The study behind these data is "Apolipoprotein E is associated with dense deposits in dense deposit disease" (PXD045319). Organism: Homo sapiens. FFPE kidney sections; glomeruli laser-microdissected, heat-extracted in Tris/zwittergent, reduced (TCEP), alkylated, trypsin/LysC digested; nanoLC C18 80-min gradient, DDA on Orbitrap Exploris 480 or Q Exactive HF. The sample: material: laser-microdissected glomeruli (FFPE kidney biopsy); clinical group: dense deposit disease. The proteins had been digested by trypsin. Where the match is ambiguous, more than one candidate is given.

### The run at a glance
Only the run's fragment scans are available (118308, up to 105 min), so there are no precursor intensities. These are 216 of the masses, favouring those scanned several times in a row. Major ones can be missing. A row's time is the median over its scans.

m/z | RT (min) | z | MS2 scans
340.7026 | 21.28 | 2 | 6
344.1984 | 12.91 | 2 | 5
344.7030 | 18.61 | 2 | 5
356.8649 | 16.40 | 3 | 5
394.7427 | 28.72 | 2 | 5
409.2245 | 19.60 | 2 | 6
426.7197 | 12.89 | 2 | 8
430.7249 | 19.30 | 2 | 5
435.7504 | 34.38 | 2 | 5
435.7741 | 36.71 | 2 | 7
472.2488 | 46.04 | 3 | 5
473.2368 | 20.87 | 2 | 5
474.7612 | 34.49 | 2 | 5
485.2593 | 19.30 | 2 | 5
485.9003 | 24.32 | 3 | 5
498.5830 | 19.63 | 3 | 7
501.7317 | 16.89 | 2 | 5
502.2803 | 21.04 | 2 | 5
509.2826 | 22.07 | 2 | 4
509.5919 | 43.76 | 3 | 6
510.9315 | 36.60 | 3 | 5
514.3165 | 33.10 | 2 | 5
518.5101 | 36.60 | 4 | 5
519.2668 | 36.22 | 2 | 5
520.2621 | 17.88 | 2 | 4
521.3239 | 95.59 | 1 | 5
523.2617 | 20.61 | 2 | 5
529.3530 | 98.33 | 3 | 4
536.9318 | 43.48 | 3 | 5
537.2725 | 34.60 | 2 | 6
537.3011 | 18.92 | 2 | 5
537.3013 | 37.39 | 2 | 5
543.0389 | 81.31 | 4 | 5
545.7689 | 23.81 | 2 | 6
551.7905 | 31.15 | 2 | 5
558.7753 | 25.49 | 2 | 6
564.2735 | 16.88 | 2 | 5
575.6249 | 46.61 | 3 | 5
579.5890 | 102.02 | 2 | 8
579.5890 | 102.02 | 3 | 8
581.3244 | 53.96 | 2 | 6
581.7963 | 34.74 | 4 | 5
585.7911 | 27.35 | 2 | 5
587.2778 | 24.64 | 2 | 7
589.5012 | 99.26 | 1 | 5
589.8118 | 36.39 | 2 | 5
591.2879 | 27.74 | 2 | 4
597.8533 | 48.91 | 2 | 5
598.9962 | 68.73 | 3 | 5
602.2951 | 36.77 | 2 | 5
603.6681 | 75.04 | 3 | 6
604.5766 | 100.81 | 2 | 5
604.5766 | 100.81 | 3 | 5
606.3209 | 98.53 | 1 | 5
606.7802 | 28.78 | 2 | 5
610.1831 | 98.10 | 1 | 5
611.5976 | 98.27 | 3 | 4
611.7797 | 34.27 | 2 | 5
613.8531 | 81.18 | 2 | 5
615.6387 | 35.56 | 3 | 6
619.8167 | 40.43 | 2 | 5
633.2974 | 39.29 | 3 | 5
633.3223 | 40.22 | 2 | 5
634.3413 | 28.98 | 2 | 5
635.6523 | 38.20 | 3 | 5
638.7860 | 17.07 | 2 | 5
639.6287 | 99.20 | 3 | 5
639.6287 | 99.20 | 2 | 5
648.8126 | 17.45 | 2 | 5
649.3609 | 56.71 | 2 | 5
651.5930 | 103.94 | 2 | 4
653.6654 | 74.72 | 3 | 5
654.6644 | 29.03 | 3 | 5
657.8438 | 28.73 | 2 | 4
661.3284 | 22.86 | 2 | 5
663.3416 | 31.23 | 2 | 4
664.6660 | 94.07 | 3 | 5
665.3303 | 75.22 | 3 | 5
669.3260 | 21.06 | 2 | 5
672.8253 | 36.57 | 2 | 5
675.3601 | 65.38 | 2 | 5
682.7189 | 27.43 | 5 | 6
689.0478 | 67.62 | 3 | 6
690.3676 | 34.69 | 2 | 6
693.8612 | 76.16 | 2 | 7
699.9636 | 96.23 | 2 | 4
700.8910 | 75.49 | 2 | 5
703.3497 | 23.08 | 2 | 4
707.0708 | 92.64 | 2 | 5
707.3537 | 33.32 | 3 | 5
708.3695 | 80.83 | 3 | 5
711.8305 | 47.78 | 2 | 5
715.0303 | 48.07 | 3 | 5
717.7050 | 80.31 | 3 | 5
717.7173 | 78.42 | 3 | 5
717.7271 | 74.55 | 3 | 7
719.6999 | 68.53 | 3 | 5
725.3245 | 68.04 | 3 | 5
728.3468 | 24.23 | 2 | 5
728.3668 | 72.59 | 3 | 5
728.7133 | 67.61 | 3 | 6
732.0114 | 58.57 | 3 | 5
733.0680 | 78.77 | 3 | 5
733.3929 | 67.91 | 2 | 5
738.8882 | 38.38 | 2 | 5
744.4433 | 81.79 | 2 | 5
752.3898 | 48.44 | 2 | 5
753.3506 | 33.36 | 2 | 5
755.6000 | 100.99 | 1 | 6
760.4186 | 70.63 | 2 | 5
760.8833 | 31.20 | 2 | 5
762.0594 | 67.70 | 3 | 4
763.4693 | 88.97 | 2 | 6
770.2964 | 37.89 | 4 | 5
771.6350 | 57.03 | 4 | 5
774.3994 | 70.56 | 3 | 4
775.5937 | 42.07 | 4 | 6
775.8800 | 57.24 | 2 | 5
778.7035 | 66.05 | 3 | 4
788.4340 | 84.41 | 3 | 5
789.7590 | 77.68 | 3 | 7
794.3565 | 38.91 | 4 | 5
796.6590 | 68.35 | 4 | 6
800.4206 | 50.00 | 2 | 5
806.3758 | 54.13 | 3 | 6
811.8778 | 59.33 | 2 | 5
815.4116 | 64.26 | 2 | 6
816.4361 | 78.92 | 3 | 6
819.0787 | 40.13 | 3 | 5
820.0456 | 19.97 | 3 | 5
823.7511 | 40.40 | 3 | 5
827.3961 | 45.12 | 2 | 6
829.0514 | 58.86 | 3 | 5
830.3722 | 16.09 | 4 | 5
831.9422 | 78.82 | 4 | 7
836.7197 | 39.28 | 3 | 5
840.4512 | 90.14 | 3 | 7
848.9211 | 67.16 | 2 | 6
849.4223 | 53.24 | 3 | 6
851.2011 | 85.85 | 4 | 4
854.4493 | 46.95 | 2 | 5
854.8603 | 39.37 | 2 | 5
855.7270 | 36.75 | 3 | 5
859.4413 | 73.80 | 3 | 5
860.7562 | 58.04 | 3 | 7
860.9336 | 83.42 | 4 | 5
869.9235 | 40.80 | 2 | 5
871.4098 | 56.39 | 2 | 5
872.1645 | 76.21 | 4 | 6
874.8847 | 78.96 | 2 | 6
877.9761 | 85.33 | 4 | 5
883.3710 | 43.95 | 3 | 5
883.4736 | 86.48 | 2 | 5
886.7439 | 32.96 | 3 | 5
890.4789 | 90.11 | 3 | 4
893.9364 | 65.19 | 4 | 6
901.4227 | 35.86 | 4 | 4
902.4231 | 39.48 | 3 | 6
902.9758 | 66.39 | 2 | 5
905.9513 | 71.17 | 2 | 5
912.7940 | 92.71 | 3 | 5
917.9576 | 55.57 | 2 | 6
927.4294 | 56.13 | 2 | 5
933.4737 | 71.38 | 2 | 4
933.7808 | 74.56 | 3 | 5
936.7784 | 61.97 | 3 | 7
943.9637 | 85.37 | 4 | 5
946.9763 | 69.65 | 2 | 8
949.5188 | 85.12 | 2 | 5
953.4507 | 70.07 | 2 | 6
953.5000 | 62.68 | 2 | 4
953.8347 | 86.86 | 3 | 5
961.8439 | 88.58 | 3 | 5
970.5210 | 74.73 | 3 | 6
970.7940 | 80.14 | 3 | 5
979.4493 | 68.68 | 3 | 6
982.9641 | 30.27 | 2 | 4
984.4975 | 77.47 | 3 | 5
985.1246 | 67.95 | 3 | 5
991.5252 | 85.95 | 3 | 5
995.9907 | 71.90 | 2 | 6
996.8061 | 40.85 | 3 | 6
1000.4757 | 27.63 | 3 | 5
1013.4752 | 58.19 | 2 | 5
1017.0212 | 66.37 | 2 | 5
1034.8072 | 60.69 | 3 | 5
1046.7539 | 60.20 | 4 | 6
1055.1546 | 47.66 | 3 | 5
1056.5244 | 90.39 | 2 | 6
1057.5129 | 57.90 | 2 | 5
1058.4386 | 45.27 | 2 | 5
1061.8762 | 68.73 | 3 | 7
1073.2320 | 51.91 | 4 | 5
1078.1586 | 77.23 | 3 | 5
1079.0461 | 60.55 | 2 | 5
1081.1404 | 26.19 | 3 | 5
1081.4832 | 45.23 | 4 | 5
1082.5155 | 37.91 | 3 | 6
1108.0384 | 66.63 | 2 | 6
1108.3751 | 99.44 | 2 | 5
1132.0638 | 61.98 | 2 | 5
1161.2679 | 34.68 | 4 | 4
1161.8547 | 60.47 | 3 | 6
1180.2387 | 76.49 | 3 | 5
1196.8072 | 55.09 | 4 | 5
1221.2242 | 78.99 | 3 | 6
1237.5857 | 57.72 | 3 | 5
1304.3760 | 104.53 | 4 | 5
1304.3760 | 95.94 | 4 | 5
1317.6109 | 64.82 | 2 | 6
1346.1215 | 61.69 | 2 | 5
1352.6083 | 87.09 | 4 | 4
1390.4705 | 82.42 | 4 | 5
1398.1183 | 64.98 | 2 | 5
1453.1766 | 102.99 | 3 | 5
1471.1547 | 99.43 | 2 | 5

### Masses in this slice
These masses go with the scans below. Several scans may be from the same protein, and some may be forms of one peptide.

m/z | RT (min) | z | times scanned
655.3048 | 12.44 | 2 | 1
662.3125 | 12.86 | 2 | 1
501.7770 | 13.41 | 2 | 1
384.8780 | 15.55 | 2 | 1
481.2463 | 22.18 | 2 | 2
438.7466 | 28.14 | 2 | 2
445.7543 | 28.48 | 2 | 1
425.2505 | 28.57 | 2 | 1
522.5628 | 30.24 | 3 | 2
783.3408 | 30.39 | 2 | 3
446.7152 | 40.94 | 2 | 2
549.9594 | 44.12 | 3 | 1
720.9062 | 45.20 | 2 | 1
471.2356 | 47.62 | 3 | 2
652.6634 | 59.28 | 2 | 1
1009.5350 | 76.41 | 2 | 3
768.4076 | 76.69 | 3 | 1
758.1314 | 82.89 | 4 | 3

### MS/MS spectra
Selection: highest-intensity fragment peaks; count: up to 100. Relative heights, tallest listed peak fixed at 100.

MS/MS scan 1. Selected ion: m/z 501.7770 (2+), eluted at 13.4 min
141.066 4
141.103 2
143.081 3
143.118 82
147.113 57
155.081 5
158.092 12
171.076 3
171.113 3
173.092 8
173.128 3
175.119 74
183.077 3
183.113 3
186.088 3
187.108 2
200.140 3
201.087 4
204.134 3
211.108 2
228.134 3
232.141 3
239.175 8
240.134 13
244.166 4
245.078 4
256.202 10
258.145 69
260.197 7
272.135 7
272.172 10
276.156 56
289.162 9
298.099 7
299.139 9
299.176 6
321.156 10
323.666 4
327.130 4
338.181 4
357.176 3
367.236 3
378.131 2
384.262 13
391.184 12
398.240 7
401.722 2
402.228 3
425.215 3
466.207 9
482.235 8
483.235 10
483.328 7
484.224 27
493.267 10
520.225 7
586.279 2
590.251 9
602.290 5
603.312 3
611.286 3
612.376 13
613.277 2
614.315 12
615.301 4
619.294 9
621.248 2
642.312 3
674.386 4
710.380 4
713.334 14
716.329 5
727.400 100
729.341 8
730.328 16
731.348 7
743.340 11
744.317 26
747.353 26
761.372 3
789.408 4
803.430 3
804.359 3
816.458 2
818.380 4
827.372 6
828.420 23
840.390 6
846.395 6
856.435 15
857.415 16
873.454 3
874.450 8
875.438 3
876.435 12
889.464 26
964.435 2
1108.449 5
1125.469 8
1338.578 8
Assignments: 147.113 (y1); 200.140 (int QV-CO); 228.134 (int QV); 239.175 (b2-NH3); 245.078 (int ED); 256.202 (b2); 258.145 (y2-H2O); 276.156 (y2); 357.176 (int QVE); 367.236 (b3-NH3); 384.262 (b3); 391.184 (y3); 483.328 (b4); 493.267 (prec-NH3++); 520.225 (y4); 612.376 (b5); 619.294 (y5); 710.380 (b6-NH3); 727.400 (b6); 729.341 (y6-H2O); 730.328 (y6-NH3); 747.353 (y6); 856.435 (b7); 889.464 (y7)
Top candidate: LK(me)QVEDEK
Confidence: 90%
From: Myosin-9 (MYH9, P35579)

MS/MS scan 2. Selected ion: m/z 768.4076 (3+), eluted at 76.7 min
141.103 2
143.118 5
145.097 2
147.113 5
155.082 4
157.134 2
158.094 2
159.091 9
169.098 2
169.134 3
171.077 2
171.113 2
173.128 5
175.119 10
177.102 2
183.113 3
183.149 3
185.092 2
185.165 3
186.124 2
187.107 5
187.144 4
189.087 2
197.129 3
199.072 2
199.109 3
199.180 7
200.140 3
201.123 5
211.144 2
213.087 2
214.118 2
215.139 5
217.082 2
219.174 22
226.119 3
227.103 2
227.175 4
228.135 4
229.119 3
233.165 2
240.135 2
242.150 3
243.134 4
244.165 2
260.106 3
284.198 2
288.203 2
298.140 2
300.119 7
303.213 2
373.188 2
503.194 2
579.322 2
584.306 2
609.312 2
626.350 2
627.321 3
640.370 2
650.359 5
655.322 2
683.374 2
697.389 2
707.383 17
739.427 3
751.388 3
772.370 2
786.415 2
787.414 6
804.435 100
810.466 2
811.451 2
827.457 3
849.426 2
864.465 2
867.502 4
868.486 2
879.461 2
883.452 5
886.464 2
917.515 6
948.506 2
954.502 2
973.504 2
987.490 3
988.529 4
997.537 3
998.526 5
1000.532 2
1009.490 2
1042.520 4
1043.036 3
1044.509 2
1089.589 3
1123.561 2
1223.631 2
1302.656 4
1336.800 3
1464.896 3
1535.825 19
Assignments: 143.118 (int IG-CO); 155.082 (int PG); 158.094 (y1-NH3); 171.113 (int IG); 175.119 (y1); 183.149 (int LP-CO); 189.087 (int SE-CO); 199.072 (int SE-H2O); 199.180 (a2); 200.140 (int QV-CO); 201.123 (int LD-CO); 211.144 (int LP); 217.082 (int SE); 226.119 (int PGA); 227.175 (b2); 228.135 (int QV); 229.119 (int LD); 260.106 (int AGM); 284.198 (b3); 373.188 (int PGAF); 579.322 (y4); 640.370 (b6); 650.359 (y5); 707.383 (y6); 739.427 (b7); 786.415 (y7-H2O); 787.414 (y7-NH3); 804.435 (y7); 810.466 (b8); 867.502 (b9); 917.515 (y8); 998.526 (b10); 1089.589 (y10)
Top candidate: IIGLDQVAGMSETALPGAFK(fo)TR
Confidence: 90%
From: Myosin-9 (MYH9, P35579)

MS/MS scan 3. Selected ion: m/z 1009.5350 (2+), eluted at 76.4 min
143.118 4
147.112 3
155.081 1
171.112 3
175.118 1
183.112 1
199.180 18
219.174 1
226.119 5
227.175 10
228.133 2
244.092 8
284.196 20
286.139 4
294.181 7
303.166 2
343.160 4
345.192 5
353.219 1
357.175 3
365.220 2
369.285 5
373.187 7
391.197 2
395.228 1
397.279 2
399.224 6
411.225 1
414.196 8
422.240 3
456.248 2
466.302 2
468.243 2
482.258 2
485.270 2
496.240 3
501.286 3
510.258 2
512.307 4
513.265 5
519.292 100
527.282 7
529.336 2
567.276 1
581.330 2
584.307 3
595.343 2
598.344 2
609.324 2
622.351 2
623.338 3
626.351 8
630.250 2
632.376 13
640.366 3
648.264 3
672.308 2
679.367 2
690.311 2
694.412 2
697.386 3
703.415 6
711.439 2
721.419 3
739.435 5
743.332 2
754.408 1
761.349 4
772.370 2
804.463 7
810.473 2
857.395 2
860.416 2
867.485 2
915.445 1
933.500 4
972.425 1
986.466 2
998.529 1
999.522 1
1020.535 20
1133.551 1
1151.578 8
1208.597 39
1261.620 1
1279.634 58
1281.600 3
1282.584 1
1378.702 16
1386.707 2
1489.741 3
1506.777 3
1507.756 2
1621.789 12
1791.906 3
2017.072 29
Relative to scan 2, the neutral mass is about 285.15 Da lighter. Shared peaks include scan 2's b2, b3, b6, b7, b8, b9 and b10. Shifted by that mass: scan 2's y4 to 294.181 (y2 here), y5 to 365.220 (y3 here), y6 to 422.240 (y4 here), y7 to 519.292 (y5 here), y8 to 632.376 (y6 here).
Assignments: 143.118 (int IG-CO); 147.112 (y1); 155.081 (int PG); 171.112 (int IG); 199.180 (a2); 226.119 (int PGA); 227.175 (b2); 228.133 (int QV); 244.092 (int DQ); 284.196 (b3); 286.139 (int GLD); 294.181 (y2); 343.160 (int DQV); 357.175 (int LDQ); 365.220 (y3); 369.285 (a4); 373.187 (int PGAF); 397.279 (b4); 399.224 (int IGLD); 414.196 (int GLDQ); 422.240 (y4); 456.248 (int LDQV); 512.307 (b5); 519.292 (y5); 622.351 (b6-H2O); 623.338 (b6-NH3); 632.376 (y6); 640.366 (b6); 703.415 (y7); 711.439 (a7); 721.419 (b7-H2O); 739.435 (b7); 804.463 (y8); 810.473 (b8); 867.485 (b9); 933.500 (y9); 998.529 (b10); 1020.535 (y10); 1151.578 (y11); 1208.597 (y12); 1261.620 (y13-H2O); 1279.634 (y13); 1378.702 (y14); 1489.741 (y15-NH3); 1621.789 (y16); 1791.906 (y18)
Top candidate: IIGLDQVAGMSETALPGAFK
Confidence: 99%
From: Myosin-9 (MYH9, P35579)

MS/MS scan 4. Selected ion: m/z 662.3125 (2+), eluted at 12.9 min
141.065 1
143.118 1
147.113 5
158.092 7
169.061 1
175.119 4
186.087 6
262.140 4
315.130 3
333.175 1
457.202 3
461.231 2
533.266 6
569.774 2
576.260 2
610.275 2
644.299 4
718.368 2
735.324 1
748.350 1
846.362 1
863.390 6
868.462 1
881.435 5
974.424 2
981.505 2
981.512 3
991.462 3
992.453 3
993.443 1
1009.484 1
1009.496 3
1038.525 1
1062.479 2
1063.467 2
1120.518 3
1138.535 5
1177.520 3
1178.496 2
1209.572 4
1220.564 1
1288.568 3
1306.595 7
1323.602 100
Assignments: 147.113 (y1); 158.092 (a2); 169.061 (b2-NH3); 186.087 (b2); 262.140 (y2); 315.130 (b3); 333.175 (y3); 461.231 (y4); 569.774 (y9++); 576.260 (y5); 718.368 (y6); 748.350 (b6); 846.362 (b7-NH3); 863.390 (b7); 881.435 (y7); 974.424 (b8-NH3); 991.462 (b8); 992.453 (y8-NH3); 1009.496 (y8); 1062.479 (b9); 1120.518 (y9-H2O); 1138.535 (y9); 1177.520 (b10); 1209.572 (y10)
Top candidate: NAEQYK(me)DQADK
Confidence: 90%
From: Myosin-9 (MYH9, P35579)

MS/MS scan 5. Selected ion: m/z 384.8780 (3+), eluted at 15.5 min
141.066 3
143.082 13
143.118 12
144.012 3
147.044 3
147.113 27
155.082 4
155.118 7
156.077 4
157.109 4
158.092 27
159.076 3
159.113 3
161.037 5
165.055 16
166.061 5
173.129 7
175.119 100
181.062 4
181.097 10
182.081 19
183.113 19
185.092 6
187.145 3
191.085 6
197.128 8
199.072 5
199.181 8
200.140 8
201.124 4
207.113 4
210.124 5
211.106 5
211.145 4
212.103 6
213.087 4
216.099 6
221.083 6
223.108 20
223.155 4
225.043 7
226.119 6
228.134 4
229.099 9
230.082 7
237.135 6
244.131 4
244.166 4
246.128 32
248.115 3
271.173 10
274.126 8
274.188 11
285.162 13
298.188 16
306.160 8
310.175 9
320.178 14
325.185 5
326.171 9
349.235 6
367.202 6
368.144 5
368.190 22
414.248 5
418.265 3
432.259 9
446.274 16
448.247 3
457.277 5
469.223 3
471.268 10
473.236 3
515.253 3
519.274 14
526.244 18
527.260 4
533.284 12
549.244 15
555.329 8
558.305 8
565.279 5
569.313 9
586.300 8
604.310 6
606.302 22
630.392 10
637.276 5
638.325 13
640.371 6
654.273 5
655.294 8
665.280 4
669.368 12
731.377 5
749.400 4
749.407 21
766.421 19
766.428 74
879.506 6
Assignments: 147.113 (y1); 201.124 (y3-NH3++); 246.128 (a2); 274.126 (b2); 368.190 (b6++); 418.265 (y3); 555.329 (y4); 669.368 (y5); 749.400 (y6-NH3); 766.421 (y6); 879.506 (y7)
Top candidate: C(cam)IIPNHEK(me)K
Confidence: 35%
From: Myosin-9 (MYH9, P35579), if the peptide is right

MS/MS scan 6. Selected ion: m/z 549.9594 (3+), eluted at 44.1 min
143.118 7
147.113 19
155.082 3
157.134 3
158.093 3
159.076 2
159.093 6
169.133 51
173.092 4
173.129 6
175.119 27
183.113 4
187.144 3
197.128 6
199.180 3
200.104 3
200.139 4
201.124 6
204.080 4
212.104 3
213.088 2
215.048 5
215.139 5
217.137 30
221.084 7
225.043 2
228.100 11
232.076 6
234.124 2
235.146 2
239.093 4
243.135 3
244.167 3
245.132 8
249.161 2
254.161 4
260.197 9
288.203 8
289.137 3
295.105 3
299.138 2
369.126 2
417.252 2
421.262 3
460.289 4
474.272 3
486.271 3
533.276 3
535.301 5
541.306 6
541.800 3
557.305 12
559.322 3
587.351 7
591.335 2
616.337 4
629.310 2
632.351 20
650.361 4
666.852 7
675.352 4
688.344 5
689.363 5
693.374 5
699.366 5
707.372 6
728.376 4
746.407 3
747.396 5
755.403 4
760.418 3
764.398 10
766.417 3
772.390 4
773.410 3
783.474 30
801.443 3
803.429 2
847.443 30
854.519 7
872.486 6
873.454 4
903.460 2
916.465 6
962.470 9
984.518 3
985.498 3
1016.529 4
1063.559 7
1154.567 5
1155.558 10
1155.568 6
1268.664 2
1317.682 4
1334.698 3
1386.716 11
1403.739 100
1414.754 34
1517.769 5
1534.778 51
Assignments: 155.082 (int AT-H2O); 158.093 (y1-NH3); 173.092 (int AT); 175.119 (y1); 187.144 (int TL-CO); 197.128 (int TL-H2O); 212.104 (int NP); 215.139 (int TL); 217.137 (a2); 245.132 (b2); 421.262 (y3); 486.271 (int TLRN(deam)); 535.301 (y4); 616.337 (y10++); 632.351 (y5); 666.852 (y11++); 693.374 (y12-H2O++); 728.376 (b13-H2O++); 746.407 (y6); 801.443 (b7); 847.443 (y7); 962.470 (y8); 1016.529 (b9); 1386.716 (y12-NH3); 1403.739 (y12); 1517.769 (y13-NH3); 1534.778 (y13)
Top candidate: LMATLRN(deam)TNPNFVR
Confidence: 98%
From: Myosin-9 (MYH9, P35579) (or a close relative)

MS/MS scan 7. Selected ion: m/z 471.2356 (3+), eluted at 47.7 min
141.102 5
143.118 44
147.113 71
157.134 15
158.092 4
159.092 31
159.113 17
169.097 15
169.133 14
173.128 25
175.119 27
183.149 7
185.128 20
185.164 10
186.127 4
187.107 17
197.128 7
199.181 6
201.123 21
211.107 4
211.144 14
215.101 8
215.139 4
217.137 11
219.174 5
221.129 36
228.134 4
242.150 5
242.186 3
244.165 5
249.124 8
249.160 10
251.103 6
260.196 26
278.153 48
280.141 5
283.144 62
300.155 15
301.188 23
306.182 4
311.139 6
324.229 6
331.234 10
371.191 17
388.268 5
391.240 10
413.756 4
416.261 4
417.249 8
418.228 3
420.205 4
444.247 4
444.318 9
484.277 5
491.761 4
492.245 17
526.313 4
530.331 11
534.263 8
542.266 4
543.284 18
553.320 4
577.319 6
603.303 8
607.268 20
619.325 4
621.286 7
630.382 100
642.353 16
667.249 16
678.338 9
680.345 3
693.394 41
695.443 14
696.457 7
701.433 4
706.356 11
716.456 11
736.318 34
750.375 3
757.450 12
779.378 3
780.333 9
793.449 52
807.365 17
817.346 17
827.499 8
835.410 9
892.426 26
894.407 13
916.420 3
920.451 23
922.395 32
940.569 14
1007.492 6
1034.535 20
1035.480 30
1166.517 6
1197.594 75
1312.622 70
Assignments: no assignments
Top candidate: none found

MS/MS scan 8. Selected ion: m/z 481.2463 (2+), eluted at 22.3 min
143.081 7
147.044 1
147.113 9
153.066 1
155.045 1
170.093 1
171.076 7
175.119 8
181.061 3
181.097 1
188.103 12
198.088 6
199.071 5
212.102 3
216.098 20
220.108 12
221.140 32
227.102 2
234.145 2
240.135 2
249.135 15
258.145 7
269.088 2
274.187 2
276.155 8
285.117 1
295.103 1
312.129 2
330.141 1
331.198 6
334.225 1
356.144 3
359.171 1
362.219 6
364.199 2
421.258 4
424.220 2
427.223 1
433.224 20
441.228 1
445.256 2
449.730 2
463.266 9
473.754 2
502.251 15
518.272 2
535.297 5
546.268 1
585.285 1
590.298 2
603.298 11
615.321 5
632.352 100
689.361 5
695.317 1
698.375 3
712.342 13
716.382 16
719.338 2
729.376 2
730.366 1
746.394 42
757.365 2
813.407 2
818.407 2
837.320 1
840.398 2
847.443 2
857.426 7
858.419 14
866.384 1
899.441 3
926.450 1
Relative to scan 6, the neutral mass is about 686.38 Da lighter. The peaks in common include that scan's y1, y3, y4, y5, y6 and y7.
Assignments: 175.119 (y1); 188.103 (a2); 198.088 (b2-H2O); 199.071 (b2-NH3); 212.102 (int NP); 216.098 (b2); 274.187 (y2); 312.129 (b3-H2O); 330.141 (b3); 359.171 (int PNF); 421.258 (y3); 424.220 (y7++); 518.272 (y4-NH3); 535.297 (y4); 615.321 (y5-NH3); 632.352 (y5); 746.394 (y6); 847.443 (y7)
Top candidate: NTNPNFVR
Confidence: 99%
From: Myosin-9 (MYH9, P35579) (or a close relative)

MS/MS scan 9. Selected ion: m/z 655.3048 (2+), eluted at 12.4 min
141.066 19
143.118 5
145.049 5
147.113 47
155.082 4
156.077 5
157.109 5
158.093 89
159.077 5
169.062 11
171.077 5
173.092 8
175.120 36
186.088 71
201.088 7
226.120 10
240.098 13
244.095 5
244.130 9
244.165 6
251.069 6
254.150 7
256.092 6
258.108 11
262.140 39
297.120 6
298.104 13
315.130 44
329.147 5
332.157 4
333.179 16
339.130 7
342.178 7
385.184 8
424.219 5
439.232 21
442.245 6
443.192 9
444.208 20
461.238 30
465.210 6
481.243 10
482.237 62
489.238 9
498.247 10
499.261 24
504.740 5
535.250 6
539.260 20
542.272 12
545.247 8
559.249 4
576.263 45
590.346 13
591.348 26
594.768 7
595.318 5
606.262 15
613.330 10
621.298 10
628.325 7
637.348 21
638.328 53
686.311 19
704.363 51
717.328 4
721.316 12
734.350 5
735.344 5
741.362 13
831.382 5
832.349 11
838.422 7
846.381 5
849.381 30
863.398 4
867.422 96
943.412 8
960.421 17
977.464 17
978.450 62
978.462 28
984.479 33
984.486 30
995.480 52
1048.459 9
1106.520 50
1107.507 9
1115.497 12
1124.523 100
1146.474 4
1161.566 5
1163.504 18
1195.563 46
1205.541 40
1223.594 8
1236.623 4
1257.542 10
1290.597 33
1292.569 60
Against scan 4, the neutral mass is about 14.02 Da lighter. Recurring here: that scan's b2, b3, y1, y2, y3, y4 and y5. Shifted by that mass: scan 4's b6 to 734.350, b7 to 849.381, b9 to 1048.459, b10 to 1163.504, y6 to 704.363.
Assignments: 147.113 (y1); 158.093 (a2); 169.062 (b2-NH3); 173.092 (int AE-CO); 186.088 (b2); 201.088 (int AE); 240.098 (int EQ-H2O); 244.095 (int DQ); 244.130 (y2-H2O); 258.108 (int EQ); 262.140 (y2); 297.120 (b3-H2O); 298.104 (b3-NH3); 315.130 (b3); 329.147 (int AEQ); 333.179 (y3); 443.192 (b4); 444.208 (y4-NH3); 461.238 (y4); 489.238 (y8-H2O++); 498.247 (y8++); 535.250 (int QYKD); 576.263 (y5); 606.262 (b5); 704.363 (y6); 717.328 (b6-NH3); 734.350 (b6); 832.349 (b7-NH3); 849.381 (b7); 867.422 (y7); 960.421 (b8-NH3); 977.464 (y8-H2O); 978.450 (y8-NH3); 995.480 (y8); 1048.459 (b9); 1106.520 (y9-H2O); 1107.507 (y9-NH3); 1124.523 (y9); 1146.474 (b10-NH3); 1163.504 (b10); 1195.563 (y10)
Top candidate: NAEQYKDQADK
Confidence: 99%
From: Myosin-9 (MYH9, P35579)

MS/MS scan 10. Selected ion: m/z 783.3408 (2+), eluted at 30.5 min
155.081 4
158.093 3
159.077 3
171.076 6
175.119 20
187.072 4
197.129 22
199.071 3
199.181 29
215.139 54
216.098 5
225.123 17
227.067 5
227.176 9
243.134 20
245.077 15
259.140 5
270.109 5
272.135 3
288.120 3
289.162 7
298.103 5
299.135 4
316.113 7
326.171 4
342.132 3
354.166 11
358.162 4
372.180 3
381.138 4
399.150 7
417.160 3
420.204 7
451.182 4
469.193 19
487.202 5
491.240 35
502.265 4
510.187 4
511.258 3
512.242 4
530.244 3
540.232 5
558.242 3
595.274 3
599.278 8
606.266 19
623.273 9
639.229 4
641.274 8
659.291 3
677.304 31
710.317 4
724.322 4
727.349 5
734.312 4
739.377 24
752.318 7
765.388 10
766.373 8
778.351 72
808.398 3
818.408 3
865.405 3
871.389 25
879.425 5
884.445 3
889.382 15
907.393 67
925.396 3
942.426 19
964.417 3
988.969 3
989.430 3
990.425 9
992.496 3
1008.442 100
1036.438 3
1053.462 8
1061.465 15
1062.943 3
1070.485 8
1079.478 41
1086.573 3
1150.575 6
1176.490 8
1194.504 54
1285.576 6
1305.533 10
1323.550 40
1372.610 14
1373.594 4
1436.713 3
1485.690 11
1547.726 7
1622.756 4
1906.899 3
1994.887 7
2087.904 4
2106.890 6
Assignments: 158.093 (y1-NH3); 159.077 (int DA-CO); 175.119 (y1); 187.072 (int DA); 215.139 (a2); 225.123 (b2-H2O); 227.067 (int ED-H2O); 243.134 (b2); 245.077 (int ED); 270.109 (int DAT-H2O); 272.135 (y2-NH3); 288.120 (int DAT); 289.162 (y2); 298.103 (int EDA-H2O); 316.113 (int EDA); 354.166 (b3-H2O); 358.162 (int LED); 372.180 (b3); 417.160 (int EDAT); 420.204 (y3); 469.193 (b4-H2O); 487.202 (b4); 491.240 (y4); 530.244 (a5); 558.242 (b5); 606.266 (y5); 641.274 (b6-H2O); 659.291 (b6); 677.304 (y6); 778.351 (y7); 889.382 (b8); 907.393 (y8); 990.425 (y9-H2O); 1008.442 (y9); 1061.465 (y10-H2O); 1079.478 (y10); 1176.490 (y11-H2O); 1194.504 (y11); 1305.533 (y12-H2O); 1323.550 (y12)
Top candidate: ELEDATETADAMNR
Confidence: 99%
From: Myosin-9 (MYH9, P35579)
Likely interfering peptide: LLEGEDAHLSSQQASGQSYSSR (3+, m/z 784.03): 227.176 (b2); 599.278 (y5); 865.405 (b8); 871.389 (y8); 942.426 (y9); 1070.485 (y10); 1285.576 (y12); 1372.610 (y13); 1485.690 (y14); 1622.756 (y15); 1994.887 (y19)

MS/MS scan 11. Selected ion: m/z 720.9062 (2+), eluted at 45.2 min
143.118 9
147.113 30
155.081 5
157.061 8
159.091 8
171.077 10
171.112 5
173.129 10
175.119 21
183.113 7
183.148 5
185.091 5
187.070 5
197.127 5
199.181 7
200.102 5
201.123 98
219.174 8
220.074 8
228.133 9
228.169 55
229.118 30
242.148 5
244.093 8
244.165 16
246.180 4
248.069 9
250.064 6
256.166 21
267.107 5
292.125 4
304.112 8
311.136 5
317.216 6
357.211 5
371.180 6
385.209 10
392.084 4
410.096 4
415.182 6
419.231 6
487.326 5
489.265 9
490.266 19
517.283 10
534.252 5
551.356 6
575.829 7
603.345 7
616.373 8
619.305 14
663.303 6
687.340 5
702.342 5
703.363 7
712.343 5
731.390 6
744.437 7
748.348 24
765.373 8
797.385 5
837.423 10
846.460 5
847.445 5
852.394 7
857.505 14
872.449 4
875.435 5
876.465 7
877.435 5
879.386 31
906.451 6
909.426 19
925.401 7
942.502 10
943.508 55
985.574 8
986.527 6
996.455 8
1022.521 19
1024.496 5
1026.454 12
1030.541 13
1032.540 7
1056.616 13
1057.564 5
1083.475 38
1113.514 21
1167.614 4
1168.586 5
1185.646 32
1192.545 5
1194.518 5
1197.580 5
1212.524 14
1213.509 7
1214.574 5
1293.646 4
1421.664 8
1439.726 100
Assignments: 147.113 (y1); 228.169 (a2); 246.180 (y2); 256.166 (b2); 357.211 (a3); 385.209 (b3); 487.326 (y4); 616.373 (y5); 744.437 (y6); 857.505 (y7); 985.574 (y8); 1056.616 (y9); 1167.614 (y10-H2O); 1185.646 (y10)
Top candidate: K(fo)VEAQLQELQVK
Confidence: 90%
From: Myosin-9 (MYH9, P35579)

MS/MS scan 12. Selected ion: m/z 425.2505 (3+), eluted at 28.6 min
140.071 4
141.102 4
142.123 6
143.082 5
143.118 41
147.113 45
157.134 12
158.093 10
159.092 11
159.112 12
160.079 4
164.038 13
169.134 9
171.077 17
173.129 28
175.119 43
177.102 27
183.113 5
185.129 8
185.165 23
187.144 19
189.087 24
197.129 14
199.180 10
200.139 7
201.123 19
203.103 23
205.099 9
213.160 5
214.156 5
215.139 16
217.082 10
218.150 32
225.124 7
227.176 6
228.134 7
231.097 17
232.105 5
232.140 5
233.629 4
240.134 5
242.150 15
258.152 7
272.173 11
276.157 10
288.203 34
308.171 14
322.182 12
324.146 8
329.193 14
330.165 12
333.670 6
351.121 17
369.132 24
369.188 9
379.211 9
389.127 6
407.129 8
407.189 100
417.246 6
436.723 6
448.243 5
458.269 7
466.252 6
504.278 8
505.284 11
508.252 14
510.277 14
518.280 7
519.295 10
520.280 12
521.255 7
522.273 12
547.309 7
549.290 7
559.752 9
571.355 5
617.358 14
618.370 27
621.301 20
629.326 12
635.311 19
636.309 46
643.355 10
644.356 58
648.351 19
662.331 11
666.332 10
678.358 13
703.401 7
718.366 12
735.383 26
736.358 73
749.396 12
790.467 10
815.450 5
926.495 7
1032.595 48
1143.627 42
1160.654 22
Assignments: 147.113 (y1); 200.139 (y2-H2O); 201.123 (y2-NH3); 214.156 (a2); 218.150 (y2); 225.124 (b2-NH3); 242.150 (b2); 330.165 (y3-NH3); 448.243 (y4); 549.290 (y5); 648.351 (y6); 790.467 (y7); 1032.595 (y9); 1143.627 (y10-NH3); 1160.654 (y10)
Top candidate: LQLEK(me)VTTEAK
Confidence: 90%
From: Myosin-9 (MYH9, P35579) (or a close relative)

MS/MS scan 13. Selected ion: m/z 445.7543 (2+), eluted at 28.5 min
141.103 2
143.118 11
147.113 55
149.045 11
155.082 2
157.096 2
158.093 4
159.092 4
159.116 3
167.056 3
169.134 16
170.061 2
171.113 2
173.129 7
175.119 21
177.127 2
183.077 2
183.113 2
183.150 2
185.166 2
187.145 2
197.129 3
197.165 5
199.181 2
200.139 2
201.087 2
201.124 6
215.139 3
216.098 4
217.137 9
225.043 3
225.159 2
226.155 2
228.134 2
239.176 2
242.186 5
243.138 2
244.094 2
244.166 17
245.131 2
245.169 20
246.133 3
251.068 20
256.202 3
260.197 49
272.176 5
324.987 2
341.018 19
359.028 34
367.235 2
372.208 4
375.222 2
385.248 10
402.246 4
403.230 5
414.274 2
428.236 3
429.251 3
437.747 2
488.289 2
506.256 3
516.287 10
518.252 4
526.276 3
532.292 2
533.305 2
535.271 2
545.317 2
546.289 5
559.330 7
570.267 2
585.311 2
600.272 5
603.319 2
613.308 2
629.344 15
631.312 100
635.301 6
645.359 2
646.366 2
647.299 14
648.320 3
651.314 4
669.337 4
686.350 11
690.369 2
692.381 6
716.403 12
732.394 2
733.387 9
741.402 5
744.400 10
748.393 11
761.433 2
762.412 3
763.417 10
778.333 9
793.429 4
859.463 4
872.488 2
Assignments: 147.113 (y1); 239.176 (b2-NH3); 242.186 (y2-H2O); 256.202 (b2); 260.197 (y2); 367.235 (b3-H2O); 375.222 (y3); 385.248 (b3); 488.289 (a4); 506.256 (y4); 516.287 (b4); 603.319 (a5); 613.308 (b5-H2O); 631.312 (b5); 635.301 (y5); 716.403 (a6); 744.400 (b6); 748.393 (y6)
Top candidate: K(me)LEMDLK
Confidence: 90%
From: Myosin-9 (MYH9, P35579)

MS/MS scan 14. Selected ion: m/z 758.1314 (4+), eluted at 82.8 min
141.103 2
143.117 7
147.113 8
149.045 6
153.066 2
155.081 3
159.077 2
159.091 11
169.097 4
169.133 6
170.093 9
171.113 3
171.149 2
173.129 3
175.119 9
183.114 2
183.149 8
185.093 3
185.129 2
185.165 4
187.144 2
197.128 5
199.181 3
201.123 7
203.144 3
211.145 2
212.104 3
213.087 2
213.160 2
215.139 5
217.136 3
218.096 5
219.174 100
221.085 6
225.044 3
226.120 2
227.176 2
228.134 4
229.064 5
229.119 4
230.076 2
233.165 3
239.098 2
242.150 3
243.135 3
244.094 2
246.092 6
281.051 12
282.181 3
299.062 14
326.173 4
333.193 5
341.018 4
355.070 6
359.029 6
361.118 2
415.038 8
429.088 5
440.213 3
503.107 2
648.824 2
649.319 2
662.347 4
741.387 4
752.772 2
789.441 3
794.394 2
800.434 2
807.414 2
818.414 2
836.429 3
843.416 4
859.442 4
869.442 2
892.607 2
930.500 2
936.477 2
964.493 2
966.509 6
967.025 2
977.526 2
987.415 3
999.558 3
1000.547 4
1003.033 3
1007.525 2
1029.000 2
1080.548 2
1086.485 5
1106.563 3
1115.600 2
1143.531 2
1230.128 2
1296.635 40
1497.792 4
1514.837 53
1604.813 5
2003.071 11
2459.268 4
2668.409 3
Assignments: no assignments
Top candidate: no peptide assigned

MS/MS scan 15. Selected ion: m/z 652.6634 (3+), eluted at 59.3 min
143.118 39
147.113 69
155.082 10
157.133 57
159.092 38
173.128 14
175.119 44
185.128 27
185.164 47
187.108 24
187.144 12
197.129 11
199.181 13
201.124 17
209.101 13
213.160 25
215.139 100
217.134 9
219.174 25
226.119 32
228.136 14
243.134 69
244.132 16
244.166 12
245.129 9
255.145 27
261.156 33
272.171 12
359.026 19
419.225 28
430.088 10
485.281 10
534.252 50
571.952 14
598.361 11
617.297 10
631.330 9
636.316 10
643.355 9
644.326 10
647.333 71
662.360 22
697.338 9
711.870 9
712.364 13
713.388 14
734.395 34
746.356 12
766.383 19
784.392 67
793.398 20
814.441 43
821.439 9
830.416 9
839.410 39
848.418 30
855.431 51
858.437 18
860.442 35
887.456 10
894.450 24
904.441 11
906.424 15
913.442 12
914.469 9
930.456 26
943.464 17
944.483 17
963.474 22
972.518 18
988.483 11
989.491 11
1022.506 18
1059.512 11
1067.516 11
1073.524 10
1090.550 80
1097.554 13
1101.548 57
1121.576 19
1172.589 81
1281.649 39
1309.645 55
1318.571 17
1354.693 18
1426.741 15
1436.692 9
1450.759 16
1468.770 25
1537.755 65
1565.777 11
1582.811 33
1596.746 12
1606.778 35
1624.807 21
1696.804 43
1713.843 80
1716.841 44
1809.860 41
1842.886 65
Assignments: 147.113 (y1); 209.101 (int AH); 215.139 (a2); 243.134 (b2); 244.132 (y2-NH3); 261.156 (y2); 419.225 (y4); 534.252 (y5); 571.952 (y15+++); 647.333 (y6); 711.870 (b12++); 734.395 (y13++); 766.383 (y7-H2O); 784.392 (y7); 839.410 (b15-H2O++); 848.418 (b15++); 855.431 (y8); 913.442 (y16-NH3++); 972.518 (b8); 1097.554 (y10); 1101.548 (b9); 1172.589 (b10); 1281.649 (a11); 1309.645 (b11); 1354.693 (y12); 1450.759 (y13-NH3); 1537.755 (b13); 1565.777 (y14-NH3); 1582.811 (y14); 1606.778 (b14-H2O); 1624.807 (b14); 1696.804 (y15-NH3); 1713.843 (y15); 1809.860 (b16); 1842.886 (y16)
Top candidate: LEMDLK(me)DLEAHIDSANK
Confidence: 80%
Close rivals: LEMDLKD(me)LEAHIDSANK, 10%
Localization is not certain.
From: Myosin-9 (MYH9, P35579)

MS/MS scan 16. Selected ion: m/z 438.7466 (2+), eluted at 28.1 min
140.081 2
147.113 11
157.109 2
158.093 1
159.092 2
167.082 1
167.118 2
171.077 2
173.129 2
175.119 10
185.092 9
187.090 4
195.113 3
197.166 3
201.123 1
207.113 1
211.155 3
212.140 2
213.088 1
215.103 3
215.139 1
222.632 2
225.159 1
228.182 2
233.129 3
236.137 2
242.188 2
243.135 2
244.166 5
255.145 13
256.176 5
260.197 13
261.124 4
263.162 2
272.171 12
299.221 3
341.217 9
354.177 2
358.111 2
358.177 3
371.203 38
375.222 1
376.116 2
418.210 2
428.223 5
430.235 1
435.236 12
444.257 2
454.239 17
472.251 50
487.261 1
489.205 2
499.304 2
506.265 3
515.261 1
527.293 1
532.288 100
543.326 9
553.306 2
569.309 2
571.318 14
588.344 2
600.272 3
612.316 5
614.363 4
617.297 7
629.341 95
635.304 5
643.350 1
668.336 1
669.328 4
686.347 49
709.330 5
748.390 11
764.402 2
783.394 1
Against scan 13, the neutral mass is about 14.02 Da lighter. The peaks in common include that scan's y1, y2, y3, y4, y5 and y6. Shifted by that mass: scan 13's b2 to 242.188, b5 to 617.297.
Assignments: 147.113 (y1); 225.159 (b2-NH3); 242.188 (b2); 260.197 (y2); 375.222 (y3); 430.235 (prec-NH3++); 506.265 (y4); 600.272 (b5-NH3); 617.297 (b5); 635.304 (y5); 748.390 (y6)
Top candidate: KLEMDLK
Confidence: 90%
From: Myosin-9 (MYH9, P35579)
Likely interfering peptide: RVDTVDPPYPR (3+, m/z 438.90): 175.119 (y1); 256.176 (b2); 272.171 (y2); 371.203 (b3); 435.236 (y3); 472.251 (b4); 532.288 (y4); 571.318 (b5); 629.341 (y5); 686.347 (b6); 783.394 (b7)

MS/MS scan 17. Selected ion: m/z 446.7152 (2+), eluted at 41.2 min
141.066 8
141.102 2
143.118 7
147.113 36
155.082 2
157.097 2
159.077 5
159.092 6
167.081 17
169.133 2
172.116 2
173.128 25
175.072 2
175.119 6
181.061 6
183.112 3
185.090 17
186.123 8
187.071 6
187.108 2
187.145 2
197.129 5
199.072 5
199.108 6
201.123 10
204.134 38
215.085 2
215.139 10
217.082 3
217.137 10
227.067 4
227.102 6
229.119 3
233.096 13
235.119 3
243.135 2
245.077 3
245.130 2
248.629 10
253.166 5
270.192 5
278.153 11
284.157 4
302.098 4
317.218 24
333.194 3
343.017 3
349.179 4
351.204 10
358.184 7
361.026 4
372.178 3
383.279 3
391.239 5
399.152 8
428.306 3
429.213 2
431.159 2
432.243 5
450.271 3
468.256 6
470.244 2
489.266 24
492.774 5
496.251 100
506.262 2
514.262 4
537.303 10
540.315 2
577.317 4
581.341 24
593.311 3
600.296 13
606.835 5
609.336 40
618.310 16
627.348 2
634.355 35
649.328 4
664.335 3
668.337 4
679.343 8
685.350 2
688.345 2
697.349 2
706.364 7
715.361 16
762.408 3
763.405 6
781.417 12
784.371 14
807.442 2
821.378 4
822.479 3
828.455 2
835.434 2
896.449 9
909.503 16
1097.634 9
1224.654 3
Assignments: 147.113 (y1); 159.077 (a2); 159.092 (W immonium); 187.071 (b2); 278.153 (y2); 391.239 (y3); 577.317 (y4); 688.345 (y5-H2O); 706.364 (y5)
Top candidate: ADEWLMK
Confidence: 90%
From: Myosin-9 (MYH9, P35579) (or a close relative)

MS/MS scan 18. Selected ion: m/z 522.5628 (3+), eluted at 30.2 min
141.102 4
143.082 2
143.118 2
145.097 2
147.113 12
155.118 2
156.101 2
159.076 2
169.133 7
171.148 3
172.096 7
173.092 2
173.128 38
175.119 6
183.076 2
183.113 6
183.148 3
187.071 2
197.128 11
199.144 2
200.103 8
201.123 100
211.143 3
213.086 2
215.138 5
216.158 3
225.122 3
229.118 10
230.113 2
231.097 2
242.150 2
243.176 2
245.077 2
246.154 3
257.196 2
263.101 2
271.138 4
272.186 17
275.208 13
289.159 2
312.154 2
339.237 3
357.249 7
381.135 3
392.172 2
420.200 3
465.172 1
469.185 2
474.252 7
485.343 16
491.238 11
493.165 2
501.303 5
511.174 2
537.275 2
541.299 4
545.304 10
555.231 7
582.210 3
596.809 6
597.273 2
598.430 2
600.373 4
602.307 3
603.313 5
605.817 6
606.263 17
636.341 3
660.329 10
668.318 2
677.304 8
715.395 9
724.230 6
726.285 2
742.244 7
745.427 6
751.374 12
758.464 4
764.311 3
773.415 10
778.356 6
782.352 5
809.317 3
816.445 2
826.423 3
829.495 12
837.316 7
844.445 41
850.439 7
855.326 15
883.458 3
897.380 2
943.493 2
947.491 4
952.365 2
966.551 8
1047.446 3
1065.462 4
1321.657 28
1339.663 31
The same neutral mass as scan 10, in a different charge state and at about the same time. Recurring here: that scan's y1, y2, y3, y4, y5, y6 and y7.
Assignments: 175.119 (y1); 215.138 (a2); 225.122 (b2-H2O); 289.159 (y2); 420.200 (y3); 469.185 (b4-H2O); 491.238 (y4); 606.263 (y5); 677.304 (y6); 778.356 (y7)
Top candidate: ELEDATETADAMNR
Confidence: 90%
From: Myosin-9 (MYH9, P35579)
Likely interfering peptide: DLEEDHAC(cam)IPIKK (3+, m/z 523.26): 147.113 (y1); 229.118 (b2); 275.208 (y2); 485.343 (y4); 598.430 (y5); 829.495 (y7); 966.551 (y8); 1339.663 (y11)

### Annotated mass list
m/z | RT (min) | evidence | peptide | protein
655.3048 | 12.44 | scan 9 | NAEQYKDQADK | MYH9
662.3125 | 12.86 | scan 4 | NAEQYK(me)DQADK | MYH9
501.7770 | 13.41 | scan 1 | LK(me)QVEDEK | MYH9
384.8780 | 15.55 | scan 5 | C(cam)IIPNHEK(me)K (only a guess) | MYH9, if the peptide is right
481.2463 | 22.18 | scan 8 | NTNPNFVR | MYH9 (or a close relative)
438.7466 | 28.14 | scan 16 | KLEMDLK | MYH9
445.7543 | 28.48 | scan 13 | K(me)LEMDLK | MYH9
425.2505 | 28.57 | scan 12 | LQLEK(me)VTTEAK | MYH9 (or a close relative)
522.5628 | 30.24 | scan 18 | ELEDATETADAMNR | MYH9
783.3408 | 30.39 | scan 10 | ELEDATETADAMNR | MYH9
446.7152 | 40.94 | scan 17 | ADEWLMK | MYH9 (or a close relative)
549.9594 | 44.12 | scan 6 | LMATLRN(deam)TNPNFVR | MYH9 (or a close relative)
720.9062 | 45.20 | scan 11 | K(fo)VEAQLQELQVK | MYH9
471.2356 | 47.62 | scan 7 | no label | -
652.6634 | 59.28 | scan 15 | LEMDLK(me)DLEAHIDSANK (site uncertain) | MYH9
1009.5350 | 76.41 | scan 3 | IIGLDQVAGMSETALPGAFK | MYH9
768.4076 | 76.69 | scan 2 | IIGLDQVAGMSETALPGAFK(fo)TR | MYH9
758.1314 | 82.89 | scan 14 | no label | -

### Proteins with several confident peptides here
- Scans 1, 2, 3, 4, 6, 8, 9, 10, 11, 12, 13, 15, 16, 17 and 18: 12 peptides of Myosin-9 (MYH9, P35579). These scans cover residues 581-587, 618-639, 657-670, 962-972, 1249-1260, 1331-1338, 1614-1631, 1857-1867 and 1899-1912 of its 1960 residues. 4 of the peptides could also come from a close relative. Scan 5 may belong here too.